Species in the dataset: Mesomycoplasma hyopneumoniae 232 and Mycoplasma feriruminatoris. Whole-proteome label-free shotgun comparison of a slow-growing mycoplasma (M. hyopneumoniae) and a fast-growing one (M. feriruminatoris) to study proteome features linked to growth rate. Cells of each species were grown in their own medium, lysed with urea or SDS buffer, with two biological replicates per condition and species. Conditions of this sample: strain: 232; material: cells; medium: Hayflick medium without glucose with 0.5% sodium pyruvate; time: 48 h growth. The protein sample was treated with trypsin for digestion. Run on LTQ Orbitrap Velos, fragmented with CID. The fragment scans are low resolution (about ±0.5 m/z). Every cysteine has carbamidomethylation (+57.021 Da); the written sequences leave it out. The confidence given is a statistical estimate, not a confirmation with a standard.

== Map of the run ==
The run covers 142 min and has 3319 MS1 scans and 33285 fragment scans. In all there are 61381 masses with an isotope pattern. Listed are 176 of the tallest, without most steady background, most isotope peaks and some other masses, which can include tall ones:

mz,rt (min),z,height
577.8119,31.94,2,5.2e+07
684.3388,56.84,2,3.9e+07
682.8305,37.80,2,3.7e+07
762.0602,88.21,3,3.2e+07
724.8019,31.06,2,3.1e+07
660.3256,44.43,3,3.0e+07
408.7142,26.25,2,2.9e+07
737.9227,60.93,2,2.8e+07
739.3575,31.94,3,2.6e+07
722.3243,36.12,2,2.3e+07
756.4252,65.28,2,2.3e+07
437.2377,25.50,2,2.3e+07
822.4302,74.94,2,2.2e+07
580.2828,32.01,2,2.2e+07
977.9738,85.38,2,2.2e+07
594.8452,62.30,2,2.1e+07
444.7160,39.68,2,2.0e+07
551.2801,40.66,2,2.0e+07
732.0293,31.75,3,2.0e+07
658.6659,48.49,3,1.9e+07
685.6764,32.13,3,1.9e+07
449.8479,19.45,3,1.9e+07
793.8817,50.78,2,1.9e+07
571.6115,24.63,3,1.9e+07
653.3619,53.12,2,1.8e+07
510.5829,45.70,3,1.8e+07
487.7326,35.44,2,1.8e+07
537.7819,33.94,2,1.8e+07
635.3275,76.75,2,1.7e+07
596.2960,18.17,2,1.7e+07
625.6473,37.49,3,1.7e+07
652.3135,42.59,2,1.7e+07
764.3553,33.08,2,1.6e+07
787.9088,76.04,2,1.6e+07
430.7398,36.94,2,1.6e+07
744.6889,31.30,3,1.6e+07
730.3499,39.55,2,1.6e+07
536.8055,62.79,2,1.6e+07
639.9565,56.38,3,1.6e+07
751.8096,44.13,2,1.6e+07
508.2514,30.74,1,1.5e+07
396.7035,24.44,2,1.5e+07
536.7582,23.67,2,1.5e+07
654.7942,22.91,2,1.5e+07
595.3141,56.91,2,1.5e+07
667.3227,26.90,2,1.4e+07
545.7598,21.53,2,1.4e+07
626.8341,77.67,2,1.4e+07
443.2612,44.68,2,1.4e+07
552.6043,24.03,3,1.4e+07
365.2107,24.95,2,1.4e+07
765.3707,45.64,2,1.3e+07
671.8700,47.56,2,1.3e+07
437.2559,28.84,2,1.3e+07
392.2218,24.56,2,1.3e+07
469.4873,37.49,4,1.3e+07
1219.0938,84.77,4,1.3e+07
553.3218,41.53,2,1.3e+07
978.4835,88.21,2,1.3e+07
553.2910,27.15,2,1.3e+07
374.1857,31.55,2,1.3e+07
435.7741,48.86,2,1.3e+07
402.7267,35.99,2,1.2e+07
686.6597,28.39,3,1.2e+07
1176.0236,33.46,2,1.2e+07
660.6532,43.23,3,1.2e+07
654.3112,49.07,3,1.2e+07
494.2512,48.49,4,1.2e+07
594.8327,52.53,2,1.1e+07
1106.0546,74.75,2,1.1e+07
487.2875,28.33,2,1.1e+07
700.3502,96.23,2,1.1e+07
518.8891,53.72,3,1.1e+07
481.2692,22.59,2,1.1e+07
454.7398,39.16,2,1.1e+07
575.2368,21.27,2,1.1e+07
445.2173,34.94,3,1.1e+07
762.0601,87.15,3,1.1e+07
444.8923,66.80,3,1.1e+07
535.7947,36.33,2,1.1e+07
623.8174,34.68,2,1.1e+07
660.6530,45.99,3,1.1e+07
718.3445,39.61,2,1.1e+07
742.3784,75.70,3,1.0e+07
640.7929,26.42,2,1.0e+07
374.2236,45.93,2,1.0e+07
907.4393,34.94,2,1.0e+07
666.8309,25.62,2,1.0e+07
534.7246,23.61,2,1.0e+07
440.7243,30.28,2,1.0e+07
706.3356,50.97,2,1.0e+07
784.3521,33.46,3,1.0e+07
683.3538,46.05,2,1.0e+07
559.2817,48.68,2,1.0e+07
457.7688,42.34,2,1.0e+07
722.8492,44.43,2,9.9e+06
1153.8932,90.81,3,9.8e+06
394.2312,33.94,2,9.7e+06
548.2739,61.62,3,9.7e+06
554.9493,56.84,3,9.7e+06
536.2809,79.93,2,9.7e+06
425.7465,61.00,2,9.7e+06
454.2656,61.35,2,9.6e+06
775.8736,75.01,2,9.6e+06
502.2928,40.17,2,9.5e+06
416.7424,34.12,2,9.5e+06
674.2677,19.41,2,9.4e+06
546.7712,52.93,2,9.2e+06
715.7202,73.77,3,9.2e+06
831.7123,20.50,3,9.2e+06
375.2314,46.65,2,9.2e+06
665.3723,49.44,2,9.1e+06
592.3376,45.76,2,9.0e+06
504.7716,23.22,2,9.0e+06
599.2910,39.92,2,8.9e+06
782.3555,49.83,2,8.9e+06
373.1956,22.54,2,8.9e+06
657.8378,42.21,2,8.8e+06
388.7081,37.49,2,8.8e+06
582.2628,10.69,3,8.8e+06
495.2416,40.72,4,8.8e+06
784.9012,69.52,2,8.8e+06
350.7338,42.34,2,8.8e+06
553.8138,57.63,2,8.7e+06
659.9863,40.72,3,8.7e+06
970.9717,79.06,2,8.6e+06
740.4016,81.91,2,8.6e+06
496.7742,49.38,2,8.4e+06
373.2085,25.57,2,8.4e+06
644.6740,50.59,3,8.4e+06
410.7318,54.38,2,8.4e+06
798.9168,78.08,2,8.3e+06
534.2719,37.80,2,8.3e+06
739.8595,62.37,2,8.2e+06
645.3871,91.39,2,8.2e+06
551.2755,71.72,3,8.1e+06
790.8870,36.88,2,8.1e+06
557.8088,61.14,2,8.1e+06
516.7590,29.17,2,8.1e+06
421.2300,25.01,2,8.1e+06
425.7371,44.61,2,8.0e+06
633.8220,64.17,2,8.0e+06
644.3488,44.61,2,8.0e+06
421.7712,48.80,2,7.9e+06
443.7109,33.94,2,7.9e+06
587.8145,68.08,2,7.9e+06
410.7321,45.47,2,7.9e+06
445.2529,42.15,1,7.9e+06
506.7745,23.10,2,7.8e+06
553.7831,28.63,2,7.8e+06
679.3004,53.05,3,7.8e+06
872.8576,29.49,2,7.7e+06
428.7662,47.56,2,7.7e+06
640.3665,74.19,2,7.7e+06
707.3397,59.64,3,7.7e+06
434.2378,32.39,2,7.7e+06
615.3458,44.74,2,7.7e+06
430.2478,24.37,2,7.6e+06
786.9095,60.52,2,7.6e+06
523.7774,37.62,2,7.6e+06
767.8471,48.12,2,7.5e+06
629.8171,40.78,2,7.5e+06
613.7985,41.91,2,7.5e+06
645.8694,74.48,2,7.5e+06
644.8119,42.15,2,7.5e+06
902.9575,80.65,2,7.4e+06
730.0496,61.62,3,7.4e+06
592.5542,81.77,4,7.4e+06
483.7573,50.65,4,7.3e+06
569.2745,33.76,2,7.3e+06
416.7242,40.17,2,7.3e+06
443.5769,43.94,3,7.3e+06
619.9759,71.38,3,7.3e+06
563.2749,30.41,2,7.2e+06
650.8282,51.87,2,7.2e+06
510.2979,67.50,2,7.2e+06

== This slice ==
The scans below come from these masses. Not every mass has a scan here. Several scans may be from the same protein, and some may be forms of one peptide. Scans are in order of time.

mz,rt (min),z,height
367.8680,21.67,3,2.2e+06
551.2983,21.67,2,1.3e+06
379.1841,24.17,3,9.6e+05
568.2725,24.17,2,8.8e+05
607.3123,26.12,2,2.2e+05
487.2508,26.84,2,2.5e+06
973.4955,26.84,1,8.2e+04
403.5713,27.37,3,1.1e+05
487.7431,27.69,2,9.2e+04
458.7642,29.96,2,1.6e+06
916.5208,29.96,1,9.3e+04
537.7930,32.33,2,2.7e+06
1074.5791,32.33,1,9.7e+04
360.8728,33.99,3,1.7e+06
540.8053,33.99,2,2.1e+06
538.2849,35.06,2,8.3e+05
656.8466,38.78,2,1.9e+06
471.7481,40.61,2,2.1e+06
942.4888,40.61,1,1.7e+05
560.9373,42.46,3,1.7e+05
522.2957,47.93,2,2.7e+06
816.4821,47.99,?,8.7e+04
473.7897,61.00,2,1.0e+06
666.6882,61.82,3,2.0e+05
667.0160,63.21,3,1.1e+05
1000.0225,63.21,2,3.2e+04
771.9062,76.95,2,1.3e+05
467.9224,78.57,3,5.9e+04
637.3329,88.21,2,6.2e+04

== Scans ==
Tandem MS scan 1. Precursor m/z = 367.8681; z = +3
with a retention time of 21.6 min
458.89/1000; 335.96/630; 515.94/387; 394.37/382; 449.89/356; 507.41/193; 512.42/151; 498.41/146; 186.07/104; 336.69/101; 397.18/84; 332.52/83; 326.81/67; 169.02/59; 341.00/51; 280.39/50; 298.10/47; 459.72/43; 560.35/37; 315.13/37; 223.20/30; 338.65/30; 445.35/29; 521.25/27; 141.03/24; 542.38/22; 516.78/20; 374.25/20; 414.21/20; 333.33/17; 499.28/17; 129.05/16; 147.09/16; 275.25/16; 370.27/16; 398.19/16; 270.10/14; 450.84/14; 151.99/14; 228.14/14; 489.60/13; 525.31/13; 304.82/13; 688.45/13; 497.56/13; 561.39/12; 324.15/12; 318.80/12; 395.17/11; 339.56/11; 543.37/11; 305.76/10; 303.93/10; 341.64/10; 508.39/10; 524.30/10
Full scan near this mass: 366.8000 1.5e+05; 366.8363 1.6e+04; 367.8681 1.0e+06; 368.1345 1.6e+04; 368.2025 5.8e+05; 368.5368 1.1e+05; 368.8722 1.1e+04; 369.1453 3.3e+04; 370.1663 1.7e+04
ID: ANEVQDAVKK (almost certain)
Protein: Small ribosomal subunit protein uS5 (rpsE, Q601J7, Mesomycoplasma hyopneumoniae)
Annotated peaks: b2-NH3 = 169.02, b2 = 186.07, y4 2+ = 223.20, b3-NH3 = 298.10, b3 = 315.13, y7 2+ = 394.37, b4-NH3 = 397.18, b4-NH3 isotope = 398.19, y4 = 445.35, y8-H2O 2+ = 449.89, y8 2+ = 458.89, y9 2+ = 515.94, y5 = 560.35, y5 isotope = 561.39

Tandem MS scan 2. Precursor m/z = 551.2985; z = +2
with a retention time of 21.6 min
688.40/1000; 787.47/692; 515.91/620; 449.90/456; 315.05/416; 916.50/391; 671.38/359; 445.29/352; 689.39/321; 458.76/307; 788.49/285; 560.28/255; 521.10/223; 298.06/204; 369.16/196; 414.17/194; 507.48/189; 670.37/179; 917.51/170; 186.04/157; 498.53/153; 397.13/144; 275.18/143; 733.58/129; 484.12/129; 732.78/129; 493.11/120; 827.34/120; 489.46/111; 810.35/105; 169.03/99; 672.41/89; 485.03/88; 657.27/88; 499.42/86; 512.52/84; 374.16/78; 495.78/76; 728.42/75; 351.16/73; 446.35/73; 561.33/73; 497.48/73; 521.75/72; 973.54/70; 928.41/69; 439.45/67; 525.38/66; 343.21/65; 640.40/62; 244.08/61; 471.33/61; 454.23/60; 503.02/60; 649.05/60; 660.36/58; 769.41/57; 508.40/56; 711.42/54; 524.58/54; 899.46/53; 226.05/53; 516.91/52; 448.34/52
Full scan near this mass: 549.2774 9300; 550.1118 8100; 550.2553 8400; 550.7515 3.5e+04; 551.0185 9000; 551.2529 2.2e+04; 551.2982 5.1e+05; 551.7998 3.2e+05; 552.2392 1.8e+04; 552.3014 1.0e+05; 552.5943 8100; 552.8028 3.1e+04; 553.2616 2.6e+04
The same neutral mass as scan 1, at another charge and at about the same time. Recurring here: that scan's b2, b3, y4, y5, y8 2+ and y9 2+.
ID: ANEVQDAVKK (almost certain)
Protein: Small ribosomal subunit protein uS5 (rpsE, Q601J7, Mesomycoplasma hyopneumoniae)
Annotated peaks: b2-NH3 = 169.03, b2 = 186.04, y2 = 275.18, b3-NH3 = 298.06, b3 = 315.05, y3 = 374.16, b4-NH3 = 397.13, b4 = 414.17, y4 = 445.29, y4 isotope = 446.35, y8-H2O 2+ = 449.90, y8 2+ = 458.76, y9 2+ = 515.91, y5 = 560.28, y5 isotope = 561.33, b6 = 657.27, y6-H2O = 670.37, y6-NH3 = 671.38, y6-NH3 isotope = 672.41, y6 = 688.40, y6 isotope = 689.39, b7 = 728.42, y7-H2O = 769.41, y7 = 787.47, y7 isotope = 788.49, b8-NH3 = 810.35, b8 = 827.34, y8-NH3 = 899.46, y8 = 916.50, y8 isotope = 917.51

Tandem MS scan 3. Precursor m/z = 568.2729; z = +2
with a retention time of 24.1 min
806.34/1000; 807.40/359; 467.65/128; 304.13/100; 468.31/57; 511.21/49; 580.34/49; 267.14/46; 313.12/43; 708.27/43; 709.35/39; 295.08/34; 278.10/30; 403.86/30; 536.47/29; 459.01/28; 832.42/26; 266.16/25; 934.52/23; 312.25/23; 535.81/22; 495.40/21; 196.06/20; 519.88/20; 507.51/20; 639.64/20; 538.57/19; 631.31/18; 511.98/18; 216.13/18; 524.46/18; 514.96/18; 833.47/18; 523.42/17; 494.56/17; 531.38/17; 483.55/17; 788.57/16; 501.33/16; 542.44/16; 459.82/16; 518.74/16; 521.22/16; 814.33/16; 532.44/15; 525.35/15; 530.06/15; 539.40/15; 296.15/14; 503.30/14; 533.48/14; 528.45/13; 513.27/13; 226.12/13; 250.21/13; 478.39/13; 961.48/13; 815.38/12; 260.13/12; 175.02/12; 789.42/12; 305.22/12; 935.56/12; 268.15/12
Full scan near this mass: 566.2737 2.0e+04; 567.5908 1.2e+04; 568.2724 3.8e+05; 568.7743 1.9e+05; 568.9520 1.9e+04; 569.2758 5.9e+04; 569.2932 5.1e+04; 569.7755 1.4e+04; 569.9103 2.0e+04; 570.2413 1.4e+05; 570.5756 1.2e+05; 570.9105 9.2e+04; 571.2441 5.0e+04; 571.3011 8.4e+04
ID: NSKPEFEER (almost certain)
Protein: Small ribosomal subunit protein uS5 (rpsE, Q601J7, Mesomycoplasma hyopneumoniae)
Annotated peaks: y2 = 304.13, b3-H2O = 312.25, b3-NH3 = 313.12, y6 2+ = 403.86, y7 2+ = 467.65, y8 2+ = 511.21, y4 = 580.34, y6 = 806.34, y6 isotope = 807.40, b7 = 832.42, b7 isotope = 833.47, y7 = 934.52, y7 isotope = 935.56

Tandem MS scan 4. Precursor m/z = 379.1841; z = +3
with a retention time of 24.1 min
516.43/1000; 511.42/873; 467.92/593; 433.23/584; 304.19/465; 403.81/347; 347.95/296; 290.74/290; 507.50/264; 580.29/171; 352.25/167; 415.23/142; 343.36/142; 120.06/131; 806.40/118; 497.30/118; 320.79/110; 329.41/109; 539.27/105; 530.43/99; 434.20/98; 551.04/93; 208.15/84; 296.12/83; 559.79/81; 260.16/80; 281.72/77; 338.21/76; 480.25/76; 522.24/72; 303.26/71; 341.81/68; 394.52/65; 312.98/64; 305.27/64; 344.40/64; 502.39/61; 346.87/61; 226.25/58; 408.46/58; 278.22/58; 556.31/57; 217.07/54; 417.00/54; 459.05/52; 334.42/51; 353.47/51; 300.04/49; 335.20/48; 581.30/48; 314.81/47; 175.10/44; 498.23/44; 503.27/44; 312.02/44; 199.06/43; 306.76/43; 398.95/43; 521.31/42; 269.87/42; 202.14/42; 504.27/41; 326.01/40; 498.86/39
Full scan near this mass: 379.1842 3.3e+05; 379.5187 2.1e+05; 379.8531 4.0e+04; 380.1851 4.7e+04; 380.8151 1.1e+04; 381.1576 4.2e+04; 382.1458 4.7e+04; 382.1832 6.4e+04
The same neutral mass as scan 3, in a different charge state and at about the same time. Recurring here: that scan's y2, y4, y6, y6 2+, y7 2+ and y8 2+.
ID: NSKPEFEER (almost certain)
Protein: Small ribosomal subunit protein uS5 (rpsE, Q601J7, Mesomycoplasma hyopneumoniae)
Annotated peaks: immonium F = 120.06, y1 = 175.10, b2 = 202.14, y4 2+ = 290.74, y2 = 304.19, b6-H2O 2+ = 343.36, b6 2+ = 352.25, y6 2+ = 403.81, y3-H2O = 415.23, y3 = 433.23, y3 isotope = 434.20, y7 2+ = 467.92, y8 2+ = 511.42, b5 = 556.31, y4 = 580.29, y4 isotope = 581.30, y6 = 806.40

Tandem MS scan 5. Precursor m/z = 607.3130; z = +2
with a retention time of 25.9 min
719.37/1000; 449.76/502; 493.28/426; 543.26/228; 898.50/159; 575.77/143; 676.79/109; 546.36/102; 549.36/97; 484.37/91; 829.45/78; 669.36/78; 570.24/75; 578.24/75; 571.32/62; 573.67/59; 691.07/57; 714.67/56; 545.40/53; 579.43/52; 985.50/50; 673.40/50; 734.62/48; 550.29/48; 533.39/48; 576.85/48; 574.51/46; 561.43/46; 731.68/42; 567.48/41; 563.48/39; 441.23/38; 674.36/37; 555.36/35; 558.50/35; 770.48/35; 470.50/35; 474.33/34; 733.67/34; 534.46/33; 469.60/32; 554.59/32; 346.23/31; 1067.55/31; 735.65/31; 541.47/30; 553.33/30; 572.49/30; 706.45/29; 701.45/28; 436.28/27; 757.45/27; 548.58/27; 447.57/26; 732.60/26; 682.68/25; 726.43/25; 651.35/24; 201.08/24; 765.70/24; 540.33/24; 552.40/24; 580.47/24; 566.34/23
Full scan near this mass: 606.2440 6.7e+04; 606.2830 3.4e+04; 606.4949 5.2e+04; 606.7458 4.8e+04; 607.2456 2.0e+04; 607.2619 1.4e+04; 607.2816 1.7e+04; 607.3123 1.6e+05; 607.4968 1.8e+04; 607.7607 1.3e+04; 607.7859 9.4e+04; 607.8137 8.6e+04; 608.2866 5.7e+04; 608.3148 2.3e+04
ID: DLSPQQAQAQK (almost certain)
Protein: Small ribosomal subunit protein uS5 (rpsE, Q601J7, Mesomycoplasma hyopneumoniae)
Annotated peaks: a2 = 201.08, y3 = 346.23, y8 2+ = 449.76, y4 = 474.33, y9-H2O 2+ = 484.37, y9 2+ = 493.28, y5 = 545.40, b6-H2O = 651.35, b6 = 669.36, y6 = 673.40, y8 = 898.50, y9 = 985.50, b10 = 1067.55

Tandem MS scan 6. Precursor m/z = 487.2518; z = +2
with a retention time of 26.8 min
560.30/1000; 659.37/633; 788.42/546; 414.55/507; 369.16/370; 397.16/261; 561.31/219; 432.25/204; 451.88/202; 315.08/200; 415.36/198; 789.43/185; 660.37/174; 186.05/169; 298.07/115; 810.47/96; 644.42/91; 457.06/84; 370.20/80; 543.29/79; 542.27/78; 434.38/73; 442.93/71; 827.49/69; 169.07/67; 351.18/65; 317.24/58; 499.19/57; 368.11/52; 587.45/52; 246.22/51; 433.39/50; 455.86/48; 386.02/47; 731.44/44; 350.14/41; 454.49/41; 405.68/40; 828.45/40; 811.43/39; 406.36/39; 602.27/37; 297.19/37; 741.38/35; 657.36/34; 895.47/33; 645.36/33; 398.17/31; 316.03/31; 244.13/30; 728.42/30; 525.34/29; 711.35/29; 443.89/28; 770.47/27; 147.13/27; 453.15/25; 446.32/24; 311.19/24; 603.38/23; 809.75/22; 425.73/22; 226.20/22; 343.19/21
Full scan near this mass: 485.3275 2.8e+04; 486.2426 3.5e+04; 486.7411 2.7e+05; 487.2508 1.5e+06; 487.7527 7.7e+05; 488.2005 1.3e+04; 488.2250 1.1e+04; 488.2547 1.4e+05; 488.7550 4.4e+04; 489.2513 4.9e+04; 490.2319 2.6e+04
Compared with scan 2, the neutral mass is about 128.09 Da lighter. Recurring here: that scan's b2, b3, b6, b7 and b8. Shifted by that mass: that scan's y2 to 147.13 (y1 here), y3 to 246.22 (y2 here), y4 to 317.24 (y3 here), y5 to 432.25 (y4 here), y6 to 560.30 (y5 here).
ID: ANEVQDAVK (almost certain)
Protein: Small ribosomal subunit protein uS5 (rpsE, Q601J7, Mesomycoplasma hyopneumoniae)
Annotated peaks: y1 = 147.13, b2-NH3 = 169.07, b2 = 186.05, y2 = 246.22, b3-H2O = 297.19, b3-NH3 = 298.07, b3 = 315.08, y3 = 317.24, b4-NH3 = 397.16, b4-NH3 isotope = 398.17, y4 = 432.25, y4 isotope = 433.39, y8 2+ = 451.88, y5-NH3 = 543.29, y5 = 560.30, y5 isotope = 561.31, b6 = 657.36, y6 = 659.37, y6 isotope = 660.37, b7-NH3 = 711.35, b7 = 728.42, y7-H2O = 770.47, y7 = 788.42, y7 isotope = 789.43, b8-NH3 = 810.47, b8-NH3 isotope = 811.43, b8 = 827.49, b8 isotope = 828.45

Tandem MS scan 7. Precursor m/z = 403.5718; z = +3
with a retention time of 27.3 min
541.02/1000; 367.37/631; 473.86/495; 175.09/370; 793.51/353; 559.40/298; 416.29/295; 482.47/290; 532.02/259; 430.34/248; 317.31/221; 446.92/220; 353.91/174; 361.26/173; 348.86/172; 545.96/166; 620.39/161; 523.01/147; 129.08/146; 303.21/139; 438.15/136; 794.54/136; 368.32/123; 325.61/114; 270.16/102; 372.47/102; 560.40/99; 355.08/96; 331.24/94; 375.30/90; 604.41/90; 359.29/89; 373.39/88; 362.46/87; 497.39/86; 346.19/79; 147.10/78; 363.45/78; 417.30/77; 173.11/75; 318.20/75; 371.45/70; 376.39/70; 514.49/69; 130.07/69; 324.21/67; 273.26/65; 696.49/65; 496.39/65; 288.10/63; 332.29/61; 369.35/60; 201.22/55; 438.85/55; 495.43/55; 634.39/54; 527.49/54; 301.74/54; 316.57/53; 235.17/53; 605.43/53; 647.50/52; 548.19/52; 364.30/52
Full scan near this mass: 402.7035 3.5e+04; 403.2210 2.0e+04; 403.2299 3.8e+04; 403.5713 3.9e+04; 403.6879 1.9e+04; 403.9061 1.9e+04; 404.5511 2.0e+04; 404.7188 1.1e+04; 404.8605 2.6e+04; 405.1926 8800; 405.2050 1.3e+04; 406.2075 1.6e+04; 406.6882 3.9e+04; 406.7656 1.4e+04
ID: KSTVPHEIAVK (almost certain)
Protein: Small ribosomal subunit protein uS5 (rpsE, Q601J7, Mesomycoplasma hyopneumoniae)
Annotated peaks: y1 = 147.10, y3 = 317.31, y6 2+ = 348.86, y10 3+ = 361.26, b4 = 416.29, b4 isotope = 417.30, y4 = 430.34, y8 2+ or b8 2+ = 446.92, b9 2+ = 482.47, y9 2+ = 497.39, b10-H2O 2+ = 523.01, b10 2+ or y10-H2O 2+ = 532.02, y10 2+ = 541.02, y5 = 559.40, y5 isotope = 560.40, y6 = 696.49, y7 = 793.51, y7 isotope = 794.54

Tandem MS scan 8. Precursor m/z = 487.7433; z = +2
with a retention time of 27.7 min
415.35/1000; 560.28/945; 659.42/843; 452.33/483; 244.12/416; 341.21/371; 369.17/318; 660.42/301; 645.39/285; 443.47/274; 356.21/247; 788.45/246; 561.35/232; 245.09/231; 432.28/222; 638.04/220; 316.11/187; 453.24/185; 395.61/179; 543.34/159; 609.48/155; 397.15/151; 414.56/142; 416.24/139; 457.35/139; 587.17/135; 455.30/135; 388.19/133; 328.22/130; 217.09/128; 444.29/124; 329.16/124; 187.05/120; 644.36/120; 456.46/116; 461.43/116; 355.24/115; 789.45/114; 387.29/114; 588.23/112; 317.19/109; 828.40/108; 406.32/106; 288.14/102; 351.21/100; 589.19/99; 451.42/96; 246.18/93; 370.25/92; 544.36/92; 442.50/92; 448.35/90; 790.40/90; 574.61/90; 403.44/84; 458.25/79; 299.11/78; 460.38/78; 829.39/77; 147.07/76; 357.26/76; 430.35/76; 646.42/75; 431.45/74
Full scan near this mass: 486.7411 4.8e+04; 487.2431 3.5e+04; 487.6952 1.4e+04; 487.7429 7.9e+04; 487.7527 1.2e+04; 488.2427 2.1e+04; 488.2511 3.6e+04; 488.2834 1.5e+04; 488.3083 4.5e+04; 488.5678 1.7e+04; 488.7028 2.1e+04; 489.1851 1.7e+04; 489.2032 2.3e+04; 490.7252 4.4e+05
Compared with scan 6, this peptide measures about 0.98 Da heavier. Shared peaks include scan 6's y1, y2, y4, y5, y6, y7 and y8 2+.
ID: AN[+0.9840]EVQDAVK (almost certain)
Protein: Small ribosomal subunit protein uS5 (rpsE, Q601J7, Mesomycoplasma hyopneumoniae)
Annotated peaks: y1 = 147.07, b2 = 187.05, y2 = 246.18, a3 = 288.14, b3-NH3 = 299.11, b3 = 316.11, b4-H2O = 397.15, b4 = 415.35, b4 isotope = 416.24, y4 = 432.28, y8 2+ = 452.33, b5 or y5-NH3 = 543.34, y5 = 560.28, y5 isotope = 561.35, y6 = 659.42, y6 isotope = 660.42, y7 = 788.45, y7 isotope = 789.45, b8 = 828.40

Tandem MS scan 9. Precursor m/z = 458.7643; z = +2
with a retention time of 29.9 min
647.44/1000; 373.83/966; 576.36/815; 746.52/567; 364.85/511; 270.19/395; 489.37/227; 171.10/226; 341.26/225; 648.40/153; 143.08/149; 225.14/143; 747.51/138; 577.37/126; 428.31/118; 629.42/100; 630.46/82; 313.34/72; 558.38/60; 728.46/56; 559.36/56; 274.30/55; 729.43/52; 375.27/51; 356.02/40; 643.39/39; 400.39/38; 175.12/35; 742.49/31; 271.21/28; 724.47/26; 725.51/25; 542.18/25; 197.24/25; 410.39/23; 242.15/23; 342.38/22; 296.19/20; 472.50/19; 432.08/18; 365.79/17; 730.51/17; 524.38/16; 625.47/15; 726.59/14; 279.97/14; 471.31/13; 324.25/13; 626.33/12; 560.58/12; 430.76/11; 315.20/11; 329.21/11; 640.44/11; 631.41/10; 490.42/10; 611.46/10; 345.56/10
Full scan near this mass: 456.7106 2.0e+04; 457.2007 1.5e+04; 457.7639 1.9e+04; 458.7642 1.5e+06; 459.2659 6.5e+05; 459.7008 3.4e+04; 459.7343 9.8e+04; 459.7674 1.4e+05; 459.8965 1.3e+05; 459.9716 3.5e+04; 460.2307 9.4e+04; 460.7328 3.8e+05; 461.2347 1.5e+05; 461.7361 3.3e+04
ID: GIVASNTVR (almost certain)
Protein: Small ribosomal subunit protein uS5 (rpsE, Q601J7, Mesomycoplasma hyopneumoniae)
Annotated peaks: a2 = 143.08, b2 = 171.10, y1 = 175.12, a3 = 242.15, b3 = 270.19, y2 = 274.30, a4 = 313.34, b4 = 341.26, y7-H2O 2+ = 364.85, y7 2+ = 373.83, y3 = 375.27, a5 = 400.39, b5-H2O = 410.39, b5 = 428.31, y4 = 489.37, y4 isotope = 490.42, y5-H2O = 558.38, y5 = 576.36, y5 isotope = 577.37, y6-H2O = 629.42, b7 = 643.39, y6 = 647.44, y6 isotope = 648.40, b8-H2O = 724.47, y7-H2O = 728.46, b8 = 742.49, y7 = 746.52, y7 isotope = 747.51

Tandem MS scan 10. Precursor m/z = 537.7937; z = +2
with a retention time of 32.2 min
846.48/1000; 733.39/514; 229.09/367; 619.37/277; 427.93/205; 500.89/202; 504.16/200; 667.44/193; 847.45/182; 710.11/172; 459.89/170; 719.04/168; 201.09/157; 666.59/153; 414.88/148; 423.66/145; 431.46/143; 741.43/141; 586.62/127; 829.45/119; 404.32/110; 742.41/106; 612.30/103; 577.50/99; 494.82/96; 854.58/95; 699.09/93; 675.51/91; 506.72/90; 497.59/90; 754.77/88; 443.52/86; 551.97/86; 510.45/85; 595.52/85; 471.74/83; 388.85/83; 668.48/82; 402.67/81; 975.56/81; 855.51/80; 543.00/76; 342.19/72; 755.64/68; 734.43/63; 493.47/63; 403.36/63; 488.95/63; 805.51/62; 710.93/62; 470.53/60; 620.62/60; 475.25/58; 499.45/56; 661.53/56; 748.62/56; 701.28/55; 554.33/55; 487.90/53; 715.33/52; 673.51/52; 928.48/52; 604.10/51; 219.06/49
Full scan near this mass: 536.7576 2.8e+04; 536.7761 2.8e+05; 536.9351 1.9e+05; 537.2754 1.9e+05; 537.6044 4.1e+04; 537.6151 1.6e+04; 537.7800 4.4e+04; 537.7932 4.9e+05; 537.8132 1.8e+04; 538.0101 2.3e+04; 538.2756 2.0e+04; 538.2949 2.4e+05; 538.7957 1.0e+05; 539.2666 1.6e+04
ID: VELNSQSVAK (almost certain)
Protein: Small ribosomal subunit protein uS5 (rpsE, Q601J7, Mesomycoplasma hyopneumoniae)
Annotated peaks: a2 or y2-NH3 = 201.09, b2 = 229.09, b3 = 342.19, y4 = 404.32, y6 = 619.37, y7-H2O = 715.33, y7 = 733.39, y7 isotope = 734.43, b7-NH3 = 741.43, y8-NH3 or a8 = 829.45, y8 = 846.48, y8 isotope = 847.45, b9 = 928.48, y9 = 975.56

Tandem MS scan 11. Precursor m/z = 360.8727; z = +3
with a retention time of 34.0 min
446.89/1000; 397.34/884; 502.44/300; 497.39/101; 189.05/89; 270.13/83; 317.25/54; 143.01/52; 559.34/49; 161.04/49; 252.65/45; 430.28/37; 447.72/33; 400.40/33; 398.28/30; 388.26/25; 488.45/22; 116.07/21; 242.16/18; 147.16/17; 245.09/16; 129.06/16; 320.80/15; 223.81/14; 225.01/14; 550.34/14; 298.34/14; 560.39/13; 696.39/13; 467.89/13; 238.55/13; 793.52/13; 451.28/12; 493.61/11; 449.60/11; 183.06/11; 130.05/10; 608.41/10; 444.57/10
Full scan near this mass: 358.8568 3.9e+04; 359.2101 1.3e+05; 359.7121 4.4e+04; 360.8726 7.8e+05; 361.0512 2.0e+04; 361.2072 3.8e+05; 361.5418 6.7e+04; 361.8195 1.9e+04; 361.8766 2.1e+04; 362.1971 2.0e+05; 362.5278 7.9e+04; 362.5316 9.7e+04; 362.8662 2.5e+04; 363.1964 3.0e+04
Against scan 7, the neutral mass is about 128.10 Da lighter. The peaks in common include scan 7's y3, y4, y5, y6 and y9 2+.
ID: STVPHEIAVK (almost certain)
Protein: Small ribosomal subunit protein uS5 (rpsE, Q601J7, Mesomycoplasma hyopneumoniae)
Annotated peaks: a2 = 161.04, b2 = 189.05, b5-H2O 2+ = 252.65, b3-H2O = 270.13, y3 = 317.25, y7-H2O 2+ = 388.26, y7 2+ = 397.34, y4 = 430.28, y8 2+ = 446.89, y9-H2O 2+ = 488.45, y9 2+ = 497.39, y5 = 559.34, y5 isotope = 560.39, y6 = 696.39

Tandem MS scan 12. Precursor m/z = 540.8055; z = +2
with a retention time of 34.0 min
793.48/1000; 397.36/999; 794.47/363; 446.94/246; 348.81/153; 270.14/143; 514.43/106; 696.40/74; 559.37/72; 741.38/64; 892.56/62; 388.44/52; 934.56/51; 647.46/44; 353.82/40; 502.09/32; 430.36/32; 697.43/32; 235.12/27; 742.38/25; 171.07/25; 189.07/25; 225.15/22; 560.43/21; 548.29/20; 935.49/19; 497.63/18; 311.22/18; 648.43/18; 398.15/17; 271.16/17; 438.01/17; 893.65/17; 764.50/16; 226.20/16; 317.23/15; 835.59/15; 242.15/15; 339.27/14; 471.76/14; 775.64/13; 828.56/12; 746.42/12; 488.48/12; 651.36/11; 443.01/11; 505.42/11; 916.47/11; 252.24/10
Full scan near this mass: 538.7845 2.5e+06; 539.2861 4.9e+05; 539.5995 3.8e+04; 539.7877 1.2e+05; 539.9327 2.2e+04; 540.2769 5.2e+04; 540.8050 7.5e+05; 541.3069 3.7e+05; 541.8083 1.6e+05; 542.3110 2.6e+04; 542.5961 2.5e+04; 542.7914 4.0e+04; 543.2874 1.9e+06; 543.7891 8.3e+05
The same neutral mass as scan 11, in a different charge state and at about the same time. The peaks in common include that scan's b2, y4, y5, y6, y7 2+ and y8 2+.
ID: STVPHEIAVK (almost certain)
Protein: Small ribosomal subunit protein uS5 (rpsE, Q601J7, Mesomycoplasma hyopneumoniae)
Annotated peaks: b2-H2O = 171.07, b2 = 189.07, b3-H2O = 270.14, y6 2+ = 348.81, y7-H2O 2+ = 388.44, y7 2+ = 397.36, y4 = 430.36, y8 2+ = 446.94, y5 = 559.37, y5 isotope = 560.43, b6 = 651.36, y6 = 696.40, y6 isotope = 697.43, y7 = 793.48, y7 isotope = 794.47, y8 = 892.56, y8 isotope = 893.65, b9 = 934.56, b9 isotope = 935.49

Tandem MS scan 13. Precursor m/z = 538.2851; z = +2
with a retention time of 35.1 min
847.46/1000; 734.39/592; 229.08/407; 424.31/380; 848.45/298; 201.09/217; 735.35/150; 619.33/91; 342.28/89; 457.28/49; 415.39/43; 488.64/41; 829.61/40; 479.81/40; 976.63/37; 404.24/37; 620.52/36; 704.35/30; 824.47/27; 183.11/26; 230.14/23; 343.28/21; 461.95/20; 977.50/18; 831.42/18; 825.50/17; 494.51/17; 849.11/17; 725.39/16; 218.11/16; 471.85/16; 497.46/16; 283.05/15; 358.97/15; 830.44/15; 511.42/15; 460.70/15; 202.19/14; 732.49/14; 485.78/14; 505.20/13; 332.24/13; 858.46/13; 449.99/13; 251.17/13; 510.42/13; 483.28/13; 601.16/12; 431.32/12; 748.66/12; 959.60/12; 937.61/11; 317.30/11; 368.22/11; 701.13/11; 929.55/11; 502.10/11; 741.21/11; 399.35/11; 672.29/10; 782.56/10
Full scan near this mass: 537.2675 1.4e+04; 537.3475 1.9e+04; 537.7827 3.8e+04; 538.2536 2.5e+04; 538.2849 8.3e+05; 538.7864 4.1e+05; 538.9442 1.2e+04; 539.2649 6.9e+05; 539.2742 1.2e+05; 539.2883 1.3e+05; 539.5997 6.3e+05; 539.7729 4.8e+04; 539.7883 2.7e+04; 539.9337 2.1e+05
Relative to scan 10, the neutral mass is about 0.98 Da heavier. Shared peaks include that scan's b2, b3, y4 and y6.
ID: VELN[+0.9840]SQSVAK (almost certain)
Protein: Small ribosomal subunit protein uS5 (rpsE, Q601J7, Mesomycoplasma hyopneumoniae)
Annotated peaks: a2 or y2-NH3 = 201.09, b2 = 229.08, b3 = 342.28, y4 = 404.24, y8-H2O 2+ = 415.39, y8 2+ = 424.31, b4 = 457.28, y9-H2O 2+ = 479.81, y9 2+ = 488.64, y6 = 619.33, y6 isotope = 620.52, y7 = 734.39, y7 isotope = 735.35, y8 = 847.46, y8 isotope = 848.45, y9 = 976.63, y9 isotope = 977.50

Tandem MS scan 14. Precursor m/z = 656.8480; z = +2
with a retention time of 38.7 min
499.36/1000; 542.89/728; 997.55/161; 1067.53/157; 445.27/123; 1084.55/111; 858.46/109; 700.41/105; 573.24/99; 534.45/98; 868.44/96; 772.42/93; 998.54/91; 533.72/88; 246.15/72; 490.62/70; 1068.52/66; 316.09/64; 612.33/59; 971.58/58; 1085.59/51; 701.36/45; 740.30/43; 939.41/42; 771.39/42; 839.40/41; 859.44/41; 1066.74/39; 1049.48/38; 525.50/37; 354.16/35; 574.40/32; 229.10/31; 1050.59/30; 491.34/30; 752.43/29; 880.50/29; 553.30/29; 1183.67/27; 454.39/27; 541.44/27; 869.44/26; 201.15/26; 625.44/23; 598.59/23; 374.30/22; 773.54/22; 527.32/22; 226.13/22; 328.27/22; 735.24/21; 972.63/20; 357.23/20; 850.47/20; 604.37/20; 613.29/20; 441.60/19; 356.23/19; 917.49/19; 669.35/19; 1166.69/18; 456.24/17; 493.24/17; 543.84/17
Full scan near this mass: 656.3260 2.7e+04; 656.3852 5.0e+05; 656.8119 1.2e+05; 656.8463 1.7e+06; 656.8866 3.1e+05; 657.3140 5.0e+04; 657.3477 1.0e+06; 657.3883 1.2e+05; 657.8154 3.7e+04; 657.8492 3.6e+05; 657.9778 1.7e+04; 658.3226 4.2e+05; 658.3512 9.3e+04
Against scan 5, this peptide measures about 99.07 Da heavier. The peaks in common include that scan's b6 and b10. Moved by the same mass, divided by the ion's charge: scan 5's y3 to 445.27 (y4 here), y4 to 573.24 (y5 here), y6 to 772.42 (y7 here), y8 to 997.55 (y9 here), y8 2+ to 499.36 (y9 2+ here).
ID: DLSPQQAQAQKV (almost certain)
Protein: Small ribosomal subunit protein uS5 (rpsE, Q601J7, Mesomycoplasma hyopneumoniae)
Annotated peaks: a2 = 201.15, y2 = 246.15, b3 = 316.09, y3-H2O = 356.23, y3-NH3 = 357.23, y3 = 374.30, y4 = 445.27, y9 2+ = 499.36, y10-H2O 2+ = 533.72, y10 2+ = 542.89, y5 = 573.24, y5 isotope = 574.40, b6 = 669.35, b7 = 740.30, y7 = 772.42, y7 isotope = 773.54, b8-H2O = 850.47, b8 = 868.44, b8 isotope = 869.44, b9 = 939.41, y9 = 997.55, y9 isotope = 998.54, b10-H2O = 1049.48, b10 = 1067.53, b10 isotope = 1068.52, y10 = 1084.55, y10 isotope = 1085.59

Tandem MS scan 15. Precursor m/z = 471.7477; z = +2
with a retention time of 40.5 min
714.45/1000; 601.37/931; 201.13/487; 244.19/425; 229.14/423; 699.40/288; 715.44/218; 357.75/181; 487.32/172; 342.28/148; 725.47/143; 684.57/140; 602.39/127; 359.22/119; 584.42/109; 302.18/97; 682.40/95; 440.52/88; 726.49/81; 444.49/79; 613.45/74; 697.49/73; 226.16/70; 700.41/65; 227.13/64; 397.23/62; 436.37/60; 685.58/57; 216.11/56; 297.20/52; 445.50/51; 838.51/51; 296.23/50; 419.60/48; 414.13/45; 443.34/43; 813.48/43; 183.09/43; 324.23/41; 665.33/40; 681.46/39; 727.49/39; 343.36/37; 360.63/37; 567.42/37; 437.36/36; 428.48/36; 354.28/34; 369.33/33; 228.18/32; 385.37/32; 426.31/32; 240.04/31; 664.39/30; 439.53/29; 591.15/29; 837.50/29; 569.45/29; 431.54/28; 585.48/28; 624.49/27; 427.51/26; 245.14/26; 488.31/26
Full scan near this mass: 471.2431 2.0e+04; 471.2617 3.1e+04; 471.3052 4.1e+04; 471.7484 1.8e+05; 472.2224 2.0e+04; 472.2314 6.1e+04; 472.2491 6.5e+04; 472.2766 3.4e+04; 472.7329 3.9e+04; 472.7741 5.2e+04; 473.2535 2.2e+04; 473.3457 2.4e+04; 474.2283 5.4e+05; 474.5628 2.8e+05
ID: DLLNQDPK (almost certain)
Protein: Small ribosomal subunit protein uS5 (rpsE, Q601J7, Mesomycoplasma hyopneumoniae)
Annotated peaks: a2 = 201.13, b2 = 229.14, y2 = 244.19, b3-H2O = 324.23, b3 = 342.28, y6 2+ = 357.75, y3 = 359.22, y4 = 487.32, y4 isotope = 488.31, b5-NH3 = 567.42, b5 = 584.42, b5 isotope = 585.48, y5 = 601.37, y5 isotope = 602.39, b6-H2O = 681.46, b6-NH3 = 682.40, y6-NH3 = 697.49, b6 = 699.40, b6 isotope = 700.41, y6 = 714.45, y6 isotope = 715.44

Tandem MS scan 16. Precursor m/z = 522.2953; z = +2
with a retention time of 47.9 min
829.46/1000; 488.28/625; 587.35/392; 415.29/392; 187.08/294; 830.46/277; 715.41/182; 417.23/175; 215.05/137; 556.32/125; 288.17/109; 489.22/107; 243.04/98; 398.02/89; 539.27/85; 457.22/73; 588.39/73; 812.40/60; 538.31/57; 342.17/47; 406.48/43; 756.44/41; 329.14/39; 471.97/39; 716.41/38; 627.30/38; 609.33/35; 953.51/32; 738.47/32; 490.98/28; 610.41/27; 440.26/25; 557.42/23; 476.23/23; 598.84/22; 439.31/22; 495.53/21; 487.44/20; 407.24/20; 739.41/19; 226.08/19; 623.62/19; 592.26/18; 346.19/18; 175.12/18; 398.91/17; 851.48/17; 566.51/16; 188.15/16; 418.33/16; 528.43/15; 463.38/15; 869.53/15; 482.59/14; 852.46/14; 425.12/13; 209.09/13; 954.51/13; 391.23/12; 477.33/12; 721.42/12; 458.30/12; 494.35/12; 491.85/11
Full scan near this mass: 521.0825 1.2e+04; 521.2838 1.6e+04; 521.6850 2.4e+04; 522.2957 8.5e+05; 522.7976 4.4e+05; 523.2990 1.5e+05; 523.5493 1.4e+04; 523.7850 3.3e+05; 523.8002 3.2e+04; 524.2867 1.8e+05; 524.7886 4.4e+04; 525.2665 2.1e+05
ID: TINQVAELR (almost certain)
Protein: Small ribosomal subunit protein uS5 (rpsE, Q601J7, Mesomycoplasma hyopneumoniae)
Annotated peaks: a2 = 187.08, b2 = 215.05, y2 = 288.17, b3 = 329.14, y7 2+ = 415.29, y3 = 417.23, y3 isotope = 418.33, b4-H2O = 439.31, b4-NH3 = 440.26, b4 = 457.22, b4 isotope = 458.30, y8 2+ = 471.97, y4 = 488.28, y4 isotope = 489.22, b5-H2O = 538.31, b5-NH3 = 539.27, b5 = 556.32, b5 isotope = 557.42, y5 = 587.35, y5 isotope = 588.39, b6-H2O = 609.33, b6 = 627.30, y6 = 715.41, y6 isotope = 716.41, b7-H2O = 738.47, b7 = 756.44, y7-NH3 = 812.40, y7 = 829.46, y7 isotope = 830.46

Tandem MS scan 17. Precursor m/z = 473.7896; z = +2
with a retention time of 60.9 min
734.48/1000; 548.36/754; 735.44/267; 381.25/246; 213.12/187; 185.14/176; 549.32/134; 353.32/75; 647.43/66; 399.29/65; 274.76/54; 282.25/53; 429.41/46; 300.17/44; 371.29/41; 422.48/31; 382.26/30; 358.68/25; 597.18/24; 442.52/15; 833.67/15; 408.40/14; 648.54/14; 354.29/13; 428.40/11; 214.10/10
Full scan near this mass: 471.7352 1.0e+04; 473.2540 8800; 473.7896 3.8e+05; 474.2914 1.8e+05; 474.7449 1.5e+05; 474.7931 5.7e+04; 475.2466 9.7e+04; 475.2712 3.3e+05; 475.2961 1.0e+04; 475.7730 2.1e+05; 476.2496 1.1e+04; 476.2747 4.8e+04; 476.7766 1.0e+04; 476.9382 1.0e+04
ID: LVSVPIYR (almost certain)
Protein: Small ribosomal subunit protein uS5 (rpsE, Q601J7, Mesomycoplasma hyopneumoniae)
Annotated peaks: a2 = 185.14, b2 = 213.12, y4 2+ = 274.76, b3-H2O = 282.25, b3 = 300.17, a4 = 371.29, b4-H2O = 381.25, b4-H2O isotope = 382.26, b4 = 399.29, y4 = 548.36, y4 isotope = 549.32, y5 = 647.43, y5 isotope = 648.54, y6 = 734.48, y6 isotope = 735.44

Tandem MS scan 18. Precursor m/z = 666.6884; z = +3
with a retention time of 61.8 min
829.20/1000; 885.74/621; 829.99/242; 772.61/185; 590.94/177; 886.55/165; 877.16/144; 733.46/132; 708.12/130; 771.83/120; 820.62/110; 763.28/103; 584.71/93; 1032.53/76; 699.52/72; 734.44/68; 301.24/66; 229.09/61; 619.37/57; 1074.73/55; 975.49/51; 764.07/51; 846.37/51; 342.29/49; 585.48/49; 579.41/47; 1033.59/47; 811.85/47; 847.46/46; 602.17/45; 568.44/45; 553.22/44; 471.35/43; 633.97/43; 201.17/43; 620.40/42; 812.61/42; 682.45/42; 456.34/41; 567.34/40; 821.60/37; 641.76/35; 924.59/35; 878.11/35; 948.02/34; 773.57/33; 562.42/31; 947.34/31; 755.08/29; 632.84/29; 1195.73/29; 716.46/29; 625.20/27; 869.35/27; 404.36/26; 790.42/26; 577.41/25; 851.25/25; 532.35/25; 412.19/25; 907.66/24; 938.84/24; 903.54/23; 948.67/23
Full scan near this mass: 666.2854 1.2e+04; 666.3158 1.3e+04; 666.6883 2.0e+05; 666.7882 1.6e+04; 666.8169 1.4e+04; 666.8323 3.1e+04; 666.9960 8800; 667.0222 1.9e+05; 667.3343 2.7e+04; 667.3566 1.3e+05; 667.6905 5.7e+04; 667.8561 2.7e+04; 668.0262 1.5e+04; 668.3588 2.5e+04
Relative to scan 10, the neutral mass is about 923.47 Da heavier. The peaks in common include that scan's y4, y6, y7 and y9.
ID: DLLNQDPKVELNSQSVAK (almost certain)
Protein: Small ribosomal subunit protein uS5 (rpsE, Q601J7, Mesomycoplasma hyopneumoniae)
Annotated peaks: b2 = 229.09, b3 = 342.29, y4 = 404.36, b4 = 456.34, y5 = 532.35, b5-NH3 = 567.34, y16 3+ = 590.94, y6 = 619.37, y13 2+ = 708.12, y7-NH3 = 716.46, y7 = 733.46, y7 isotope = 734.44, y14-H2O 2+ or y14-NH3 2+ = 763.28, y14 2+ = 771.83, y15 2+ = 829.20, y16 2+ = 885.74, b8 = 924.59, y9 = 975.49, y10 = 1074.73

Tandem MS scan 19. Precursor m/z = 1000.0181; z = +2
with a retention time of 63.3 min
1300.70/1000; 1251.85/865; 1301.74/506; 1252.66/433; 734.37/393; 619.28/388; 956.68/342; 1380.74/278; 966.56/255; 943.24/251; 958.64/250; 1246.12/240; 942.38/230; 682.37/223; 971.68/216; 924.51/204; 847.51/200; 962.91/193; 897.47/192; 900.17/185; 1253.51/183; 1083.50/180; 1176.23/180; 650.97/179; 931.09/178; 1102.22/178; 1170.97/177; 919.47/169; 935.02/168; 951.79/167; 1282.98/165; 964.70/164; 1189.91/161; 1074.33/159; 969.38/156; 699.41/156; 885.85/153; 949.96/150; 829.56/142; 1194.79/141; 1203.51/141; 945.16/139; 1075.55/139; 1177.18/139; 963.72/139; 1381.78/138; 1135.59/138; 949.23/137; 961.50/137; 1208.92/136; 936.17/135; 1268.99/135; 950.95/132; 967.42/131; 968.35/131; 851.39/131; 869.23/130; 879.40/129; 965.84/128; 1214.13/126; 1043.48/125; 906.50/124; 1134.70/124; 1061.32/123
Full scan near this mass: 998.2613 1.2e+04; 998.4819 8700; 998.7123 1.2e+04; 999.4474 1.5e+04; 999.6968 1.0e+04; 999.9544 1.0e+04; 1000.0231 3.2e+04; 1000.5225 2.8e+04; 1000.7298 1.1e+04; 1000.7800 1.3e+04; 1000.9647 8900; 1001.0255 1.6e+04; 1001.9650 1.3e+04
Compared with scan 13, the neutral mass is about 923.47 Da heavier. Recurring here: scan 13's y6, y7 and y8. Moved by the same mass: that scan's b4 to 1380.74 (b12 here).
ID: DLLNQDPKVELN[+0.9840]SQSVAK (almost certain)
Protein: Small ribosomal subunit protein uS5 (rpsE, Q601J7, Mesomycoplasma hyopneumoniae)
Annotated peaks: y6 = 619.28, y12 2+ = 650.97, b6-NH3 = 682.37, b6 = 699.41, y7 = 734.37, y8 = 847.51, b8-H2O = 906.50, b8 = 924.51, y10 = 1075.55, b10-NH3 = 1135.59, y12 = 1300.70, y12 isotope = 1301.74, b12 = 1380.74, b12 isotope = 1381.78

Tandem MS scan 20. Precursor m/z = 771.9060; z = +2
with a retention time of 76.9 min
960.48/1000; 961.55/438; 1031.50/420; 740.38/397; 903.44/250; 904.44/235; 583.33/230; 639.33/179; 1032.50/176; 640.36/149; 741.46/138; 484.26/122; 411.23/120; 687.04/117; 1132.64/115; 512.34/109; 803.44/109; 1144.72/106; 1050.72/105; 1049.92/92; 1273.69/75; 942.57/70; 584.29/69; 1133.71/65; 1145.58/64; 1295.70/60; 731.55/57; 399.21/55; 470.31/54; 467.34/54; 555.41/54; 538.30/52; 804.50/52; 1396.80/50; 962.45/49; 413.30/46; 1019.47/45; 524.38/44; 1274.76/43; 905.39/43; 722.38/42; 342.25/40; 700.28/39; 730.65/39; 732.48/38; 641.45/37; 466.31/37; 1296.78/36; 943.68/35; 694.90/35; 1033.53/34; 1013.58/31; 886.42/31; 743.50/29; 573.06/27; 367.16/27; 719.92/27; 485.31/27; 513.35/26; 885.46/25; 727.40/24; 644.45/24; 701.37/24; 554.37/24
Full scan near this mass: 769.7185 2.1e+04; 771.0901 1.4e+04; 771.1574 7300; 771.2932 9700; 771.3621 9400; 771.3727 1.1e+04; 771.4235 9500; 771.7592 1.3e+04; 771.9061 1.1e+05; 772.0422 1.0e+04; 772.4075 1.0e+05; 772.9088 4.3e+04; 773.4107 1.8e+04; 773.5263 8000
ID: AVVELAGYTDIYTK (almost certain)
Protein: Small ribosomal subunit protein uS5 (rpsE, Q601J7, Mesomycoplasma hyopneumoniae)
Annotated peaks: b4 = 399.21, y3 = 411.23, a5 = 484.26, b5 = 512.34, b5 isotope = 513.35, y4 = 524.38, a6 = 555.41, b6 = 583.33, b6 isotope = 584.29, y5 = 639.33, y12 2+ = 687.04, y6-H2O = 722.38, y6 = 740.38, y6 isotope = 741.46, b8 = 803.44, b8 isotope = 804.50, y7-H2O = 885.46, y7 = 903.44, y8 = 960.48, y8 isotope = 961.55, y9-H2O = 1013.58, b10 = 1019.47, y9 = 1031.50, y9 isotope = 1032.50, b11 = 1132.64, b11 isotope = 1133.71, y10 = 1144.72, y10 isotope = 1145.58, y11 = 1273.69, y11 isotope = 1274.76, b12 = 1295.70, b12 isotope = 1296.78, b13 = 1396.80

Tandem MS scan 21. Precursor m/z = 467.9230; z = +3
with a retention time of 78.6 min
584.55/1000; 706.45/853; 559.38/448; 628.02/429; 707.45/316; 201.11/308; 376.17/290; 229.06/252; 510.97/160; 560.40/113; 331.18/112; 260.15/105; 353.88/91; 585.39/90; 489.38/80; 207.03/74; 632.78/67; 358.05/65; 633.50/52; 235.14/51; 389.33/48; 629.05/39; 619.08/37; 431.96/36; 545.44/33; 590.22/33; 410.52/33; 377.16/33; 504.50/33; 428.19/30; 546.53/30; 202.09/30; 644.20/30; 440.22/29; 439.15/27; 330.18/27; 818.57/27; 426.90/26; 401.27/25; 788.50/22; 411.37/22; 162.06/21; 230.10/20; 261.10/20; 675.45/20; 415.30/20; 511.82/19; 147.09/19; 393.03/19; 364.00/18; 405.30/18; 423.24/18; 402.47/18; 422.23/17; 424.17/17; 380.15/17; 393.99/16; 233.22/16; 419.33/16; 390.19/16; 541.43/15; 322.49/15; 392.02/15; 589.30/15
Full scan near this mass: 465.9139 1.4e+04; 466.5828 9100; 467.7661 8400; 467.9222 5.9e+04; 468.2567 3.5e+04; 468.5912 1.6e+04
ID: FSFSAFAVVGNKK (almost certain)
Protein: Small ribosomal subunit protein uS5 (rpsE, Q601J7, Mesomycoplasma hyopneumoniae)
Annotated peaks: b2 = 235.14, y3 = 389.33, y3 isotope = 390.19, y8 2+ = 431.96, y10 2+ = 510.97, y5 = 545.44, y11 2+ = 584.55, y12 2+ = 628.02

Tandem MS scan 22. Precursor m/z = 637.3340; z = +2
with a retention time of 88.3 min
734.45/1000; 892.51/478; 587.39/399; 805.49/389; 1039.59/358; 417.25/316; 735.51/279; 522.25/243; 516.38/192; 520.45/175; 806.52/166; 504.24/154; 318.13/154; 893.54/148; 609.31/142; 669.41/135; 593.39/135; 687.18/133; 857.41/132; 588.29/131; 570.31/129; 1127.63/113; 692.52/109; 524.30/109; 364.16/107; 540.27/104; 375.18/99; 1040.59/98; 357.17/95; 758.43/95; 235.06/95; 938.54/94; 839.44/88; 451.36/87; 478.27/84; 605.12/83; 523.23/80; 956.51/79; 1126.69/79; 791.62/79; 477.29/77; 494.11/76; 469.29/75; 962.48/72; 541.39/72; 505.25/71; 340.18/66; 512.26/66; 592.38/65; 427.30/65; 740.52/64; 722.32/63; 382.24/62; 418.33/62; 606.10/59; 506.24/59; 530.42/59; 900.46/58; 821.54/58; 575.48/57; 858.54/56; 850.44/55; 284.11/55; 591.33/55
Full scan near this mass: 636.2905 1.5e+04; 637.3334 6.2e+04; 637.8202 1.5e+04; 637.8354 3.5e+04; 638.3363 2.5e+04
Compared with scan 21, this peptide measures about 128.09 Da lighter. The peaks in common include scan 21's b2. Moved by the same mass, divided by the ion's charge: scan 21's y5 to 417.25 (y4 here), y11 2+ to 520.45 (y10 2+ here).
ID: FSFSAFAVVGNK (almost certain)
Protein: Small ribosomal subunit protein uS5 (rpsE, Q601J7, Mesomycoplasma hyopneumoniae)
Annotated peaks: b2 = 235.06, y3 = 318.13, b3-H2O = 364.16, b3 = 382.24, y4 = 417.25, y4 isotope = 418.33, b4-H2O = 451.36, b4 = 469.29, a5 = 512.26, y5 = 516.38, y10 2+ = 520.45, b5-H2O = 522.25, b5 = 540.27, y6-NH3 = 570.31, y6 = 587.39, y6 isotope = 588.29, b6-H2O = 669.41, y7 = 734.45, y7 isotope = 735.51, b7 = 758.43, y8 = 805.49, y8 isotope = 806.52, b8-H2O = 839.44, b8 = 857.41, b8 isotope = 858.54, y9 = 892.51, y9 isotope = 893.54, b9-H2O = 938.54, b9 = 956.51, y10 = 1039.59, y10 isotope = 1040.59, y11 = 1126.69, b11 = 1127.63

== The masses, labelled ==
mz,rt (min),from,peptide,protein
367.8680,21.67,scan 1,ANEVQDAVKK,rpsE
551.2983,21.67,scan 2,ANEVQDAVKK,rpsE
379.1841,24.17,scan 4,NSKPEFEER,rpsE
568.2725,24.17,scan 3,NSKPEFEER,rpsE
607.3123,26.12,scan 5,DLSPQQAQAQK,rpsE
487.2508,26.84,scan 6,ANEVQDAVK,rpsE
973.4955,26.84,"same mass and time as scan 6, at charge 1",ANEVQDAVK,rpsE
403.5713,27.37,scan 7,KSTVPHEIAVK,rpsE
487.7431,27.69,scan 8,AN[+0.9840]EVQDAVK,rpsE
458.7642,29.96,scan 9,GIVASNTVR,rpsE
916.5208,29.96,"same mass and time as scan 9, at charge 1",GIVASNTVR,rpsE
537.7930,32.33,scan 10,VELNSQSVAK,rpsE
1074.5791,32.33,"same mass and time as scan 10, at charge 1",VELNSQSVAK,rpsE
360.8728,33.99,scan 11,STVPHEIAVK,rpsE
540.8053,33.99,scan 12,STVPHEIAVK,rpsE
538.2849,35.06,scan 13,VELN[+0.9840]SQSVAK,rpsE
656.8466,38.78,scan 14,DLSPQQAQAQKV,rpsE
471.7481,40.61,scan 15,DLLNQDPK,rpsE
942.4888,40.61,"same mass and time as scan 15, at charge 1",DLLNQDPK,rpsE
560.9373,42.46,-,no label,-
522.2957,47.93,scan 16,TINQVAELR,rpsE
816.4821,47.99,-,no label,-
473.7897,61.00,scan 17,LVSVPIYR,rpsE
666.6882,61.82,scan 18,DLLNQDPKVELNSQSVAK,rpsE
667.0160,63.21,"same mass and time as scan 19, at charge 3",DLLNQDPKVELN[+0.9840]SQSVAK,rpsE
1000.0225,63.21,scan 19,DLLNQDPKVELN[+0.9840]SQSVAK,rpsE
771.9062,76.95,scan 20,AVVELAGYTDIYTK,rpsE
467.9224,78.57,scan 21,FSFSAFAVVGNKK,rpsE
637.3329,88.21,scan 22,FSFSAFAVVGNK,rpsE

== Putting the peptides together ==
- Scans 1, 2, 3, 4, 5, 6, 7, 8, 9, 10, 11, 12, 13, 14, 15, 16, 17, 18, 19, 20, 21 and 22: 16 peptides of Small ribosomal subunit protein uS5 (rpsE, Q601J7, Mesomycoplasma hyopneumoniae). These scans cover residues 10-27, 52-60, 77-89, 99-108, 117-135, 151-173 and 196-216 of its 216 residues.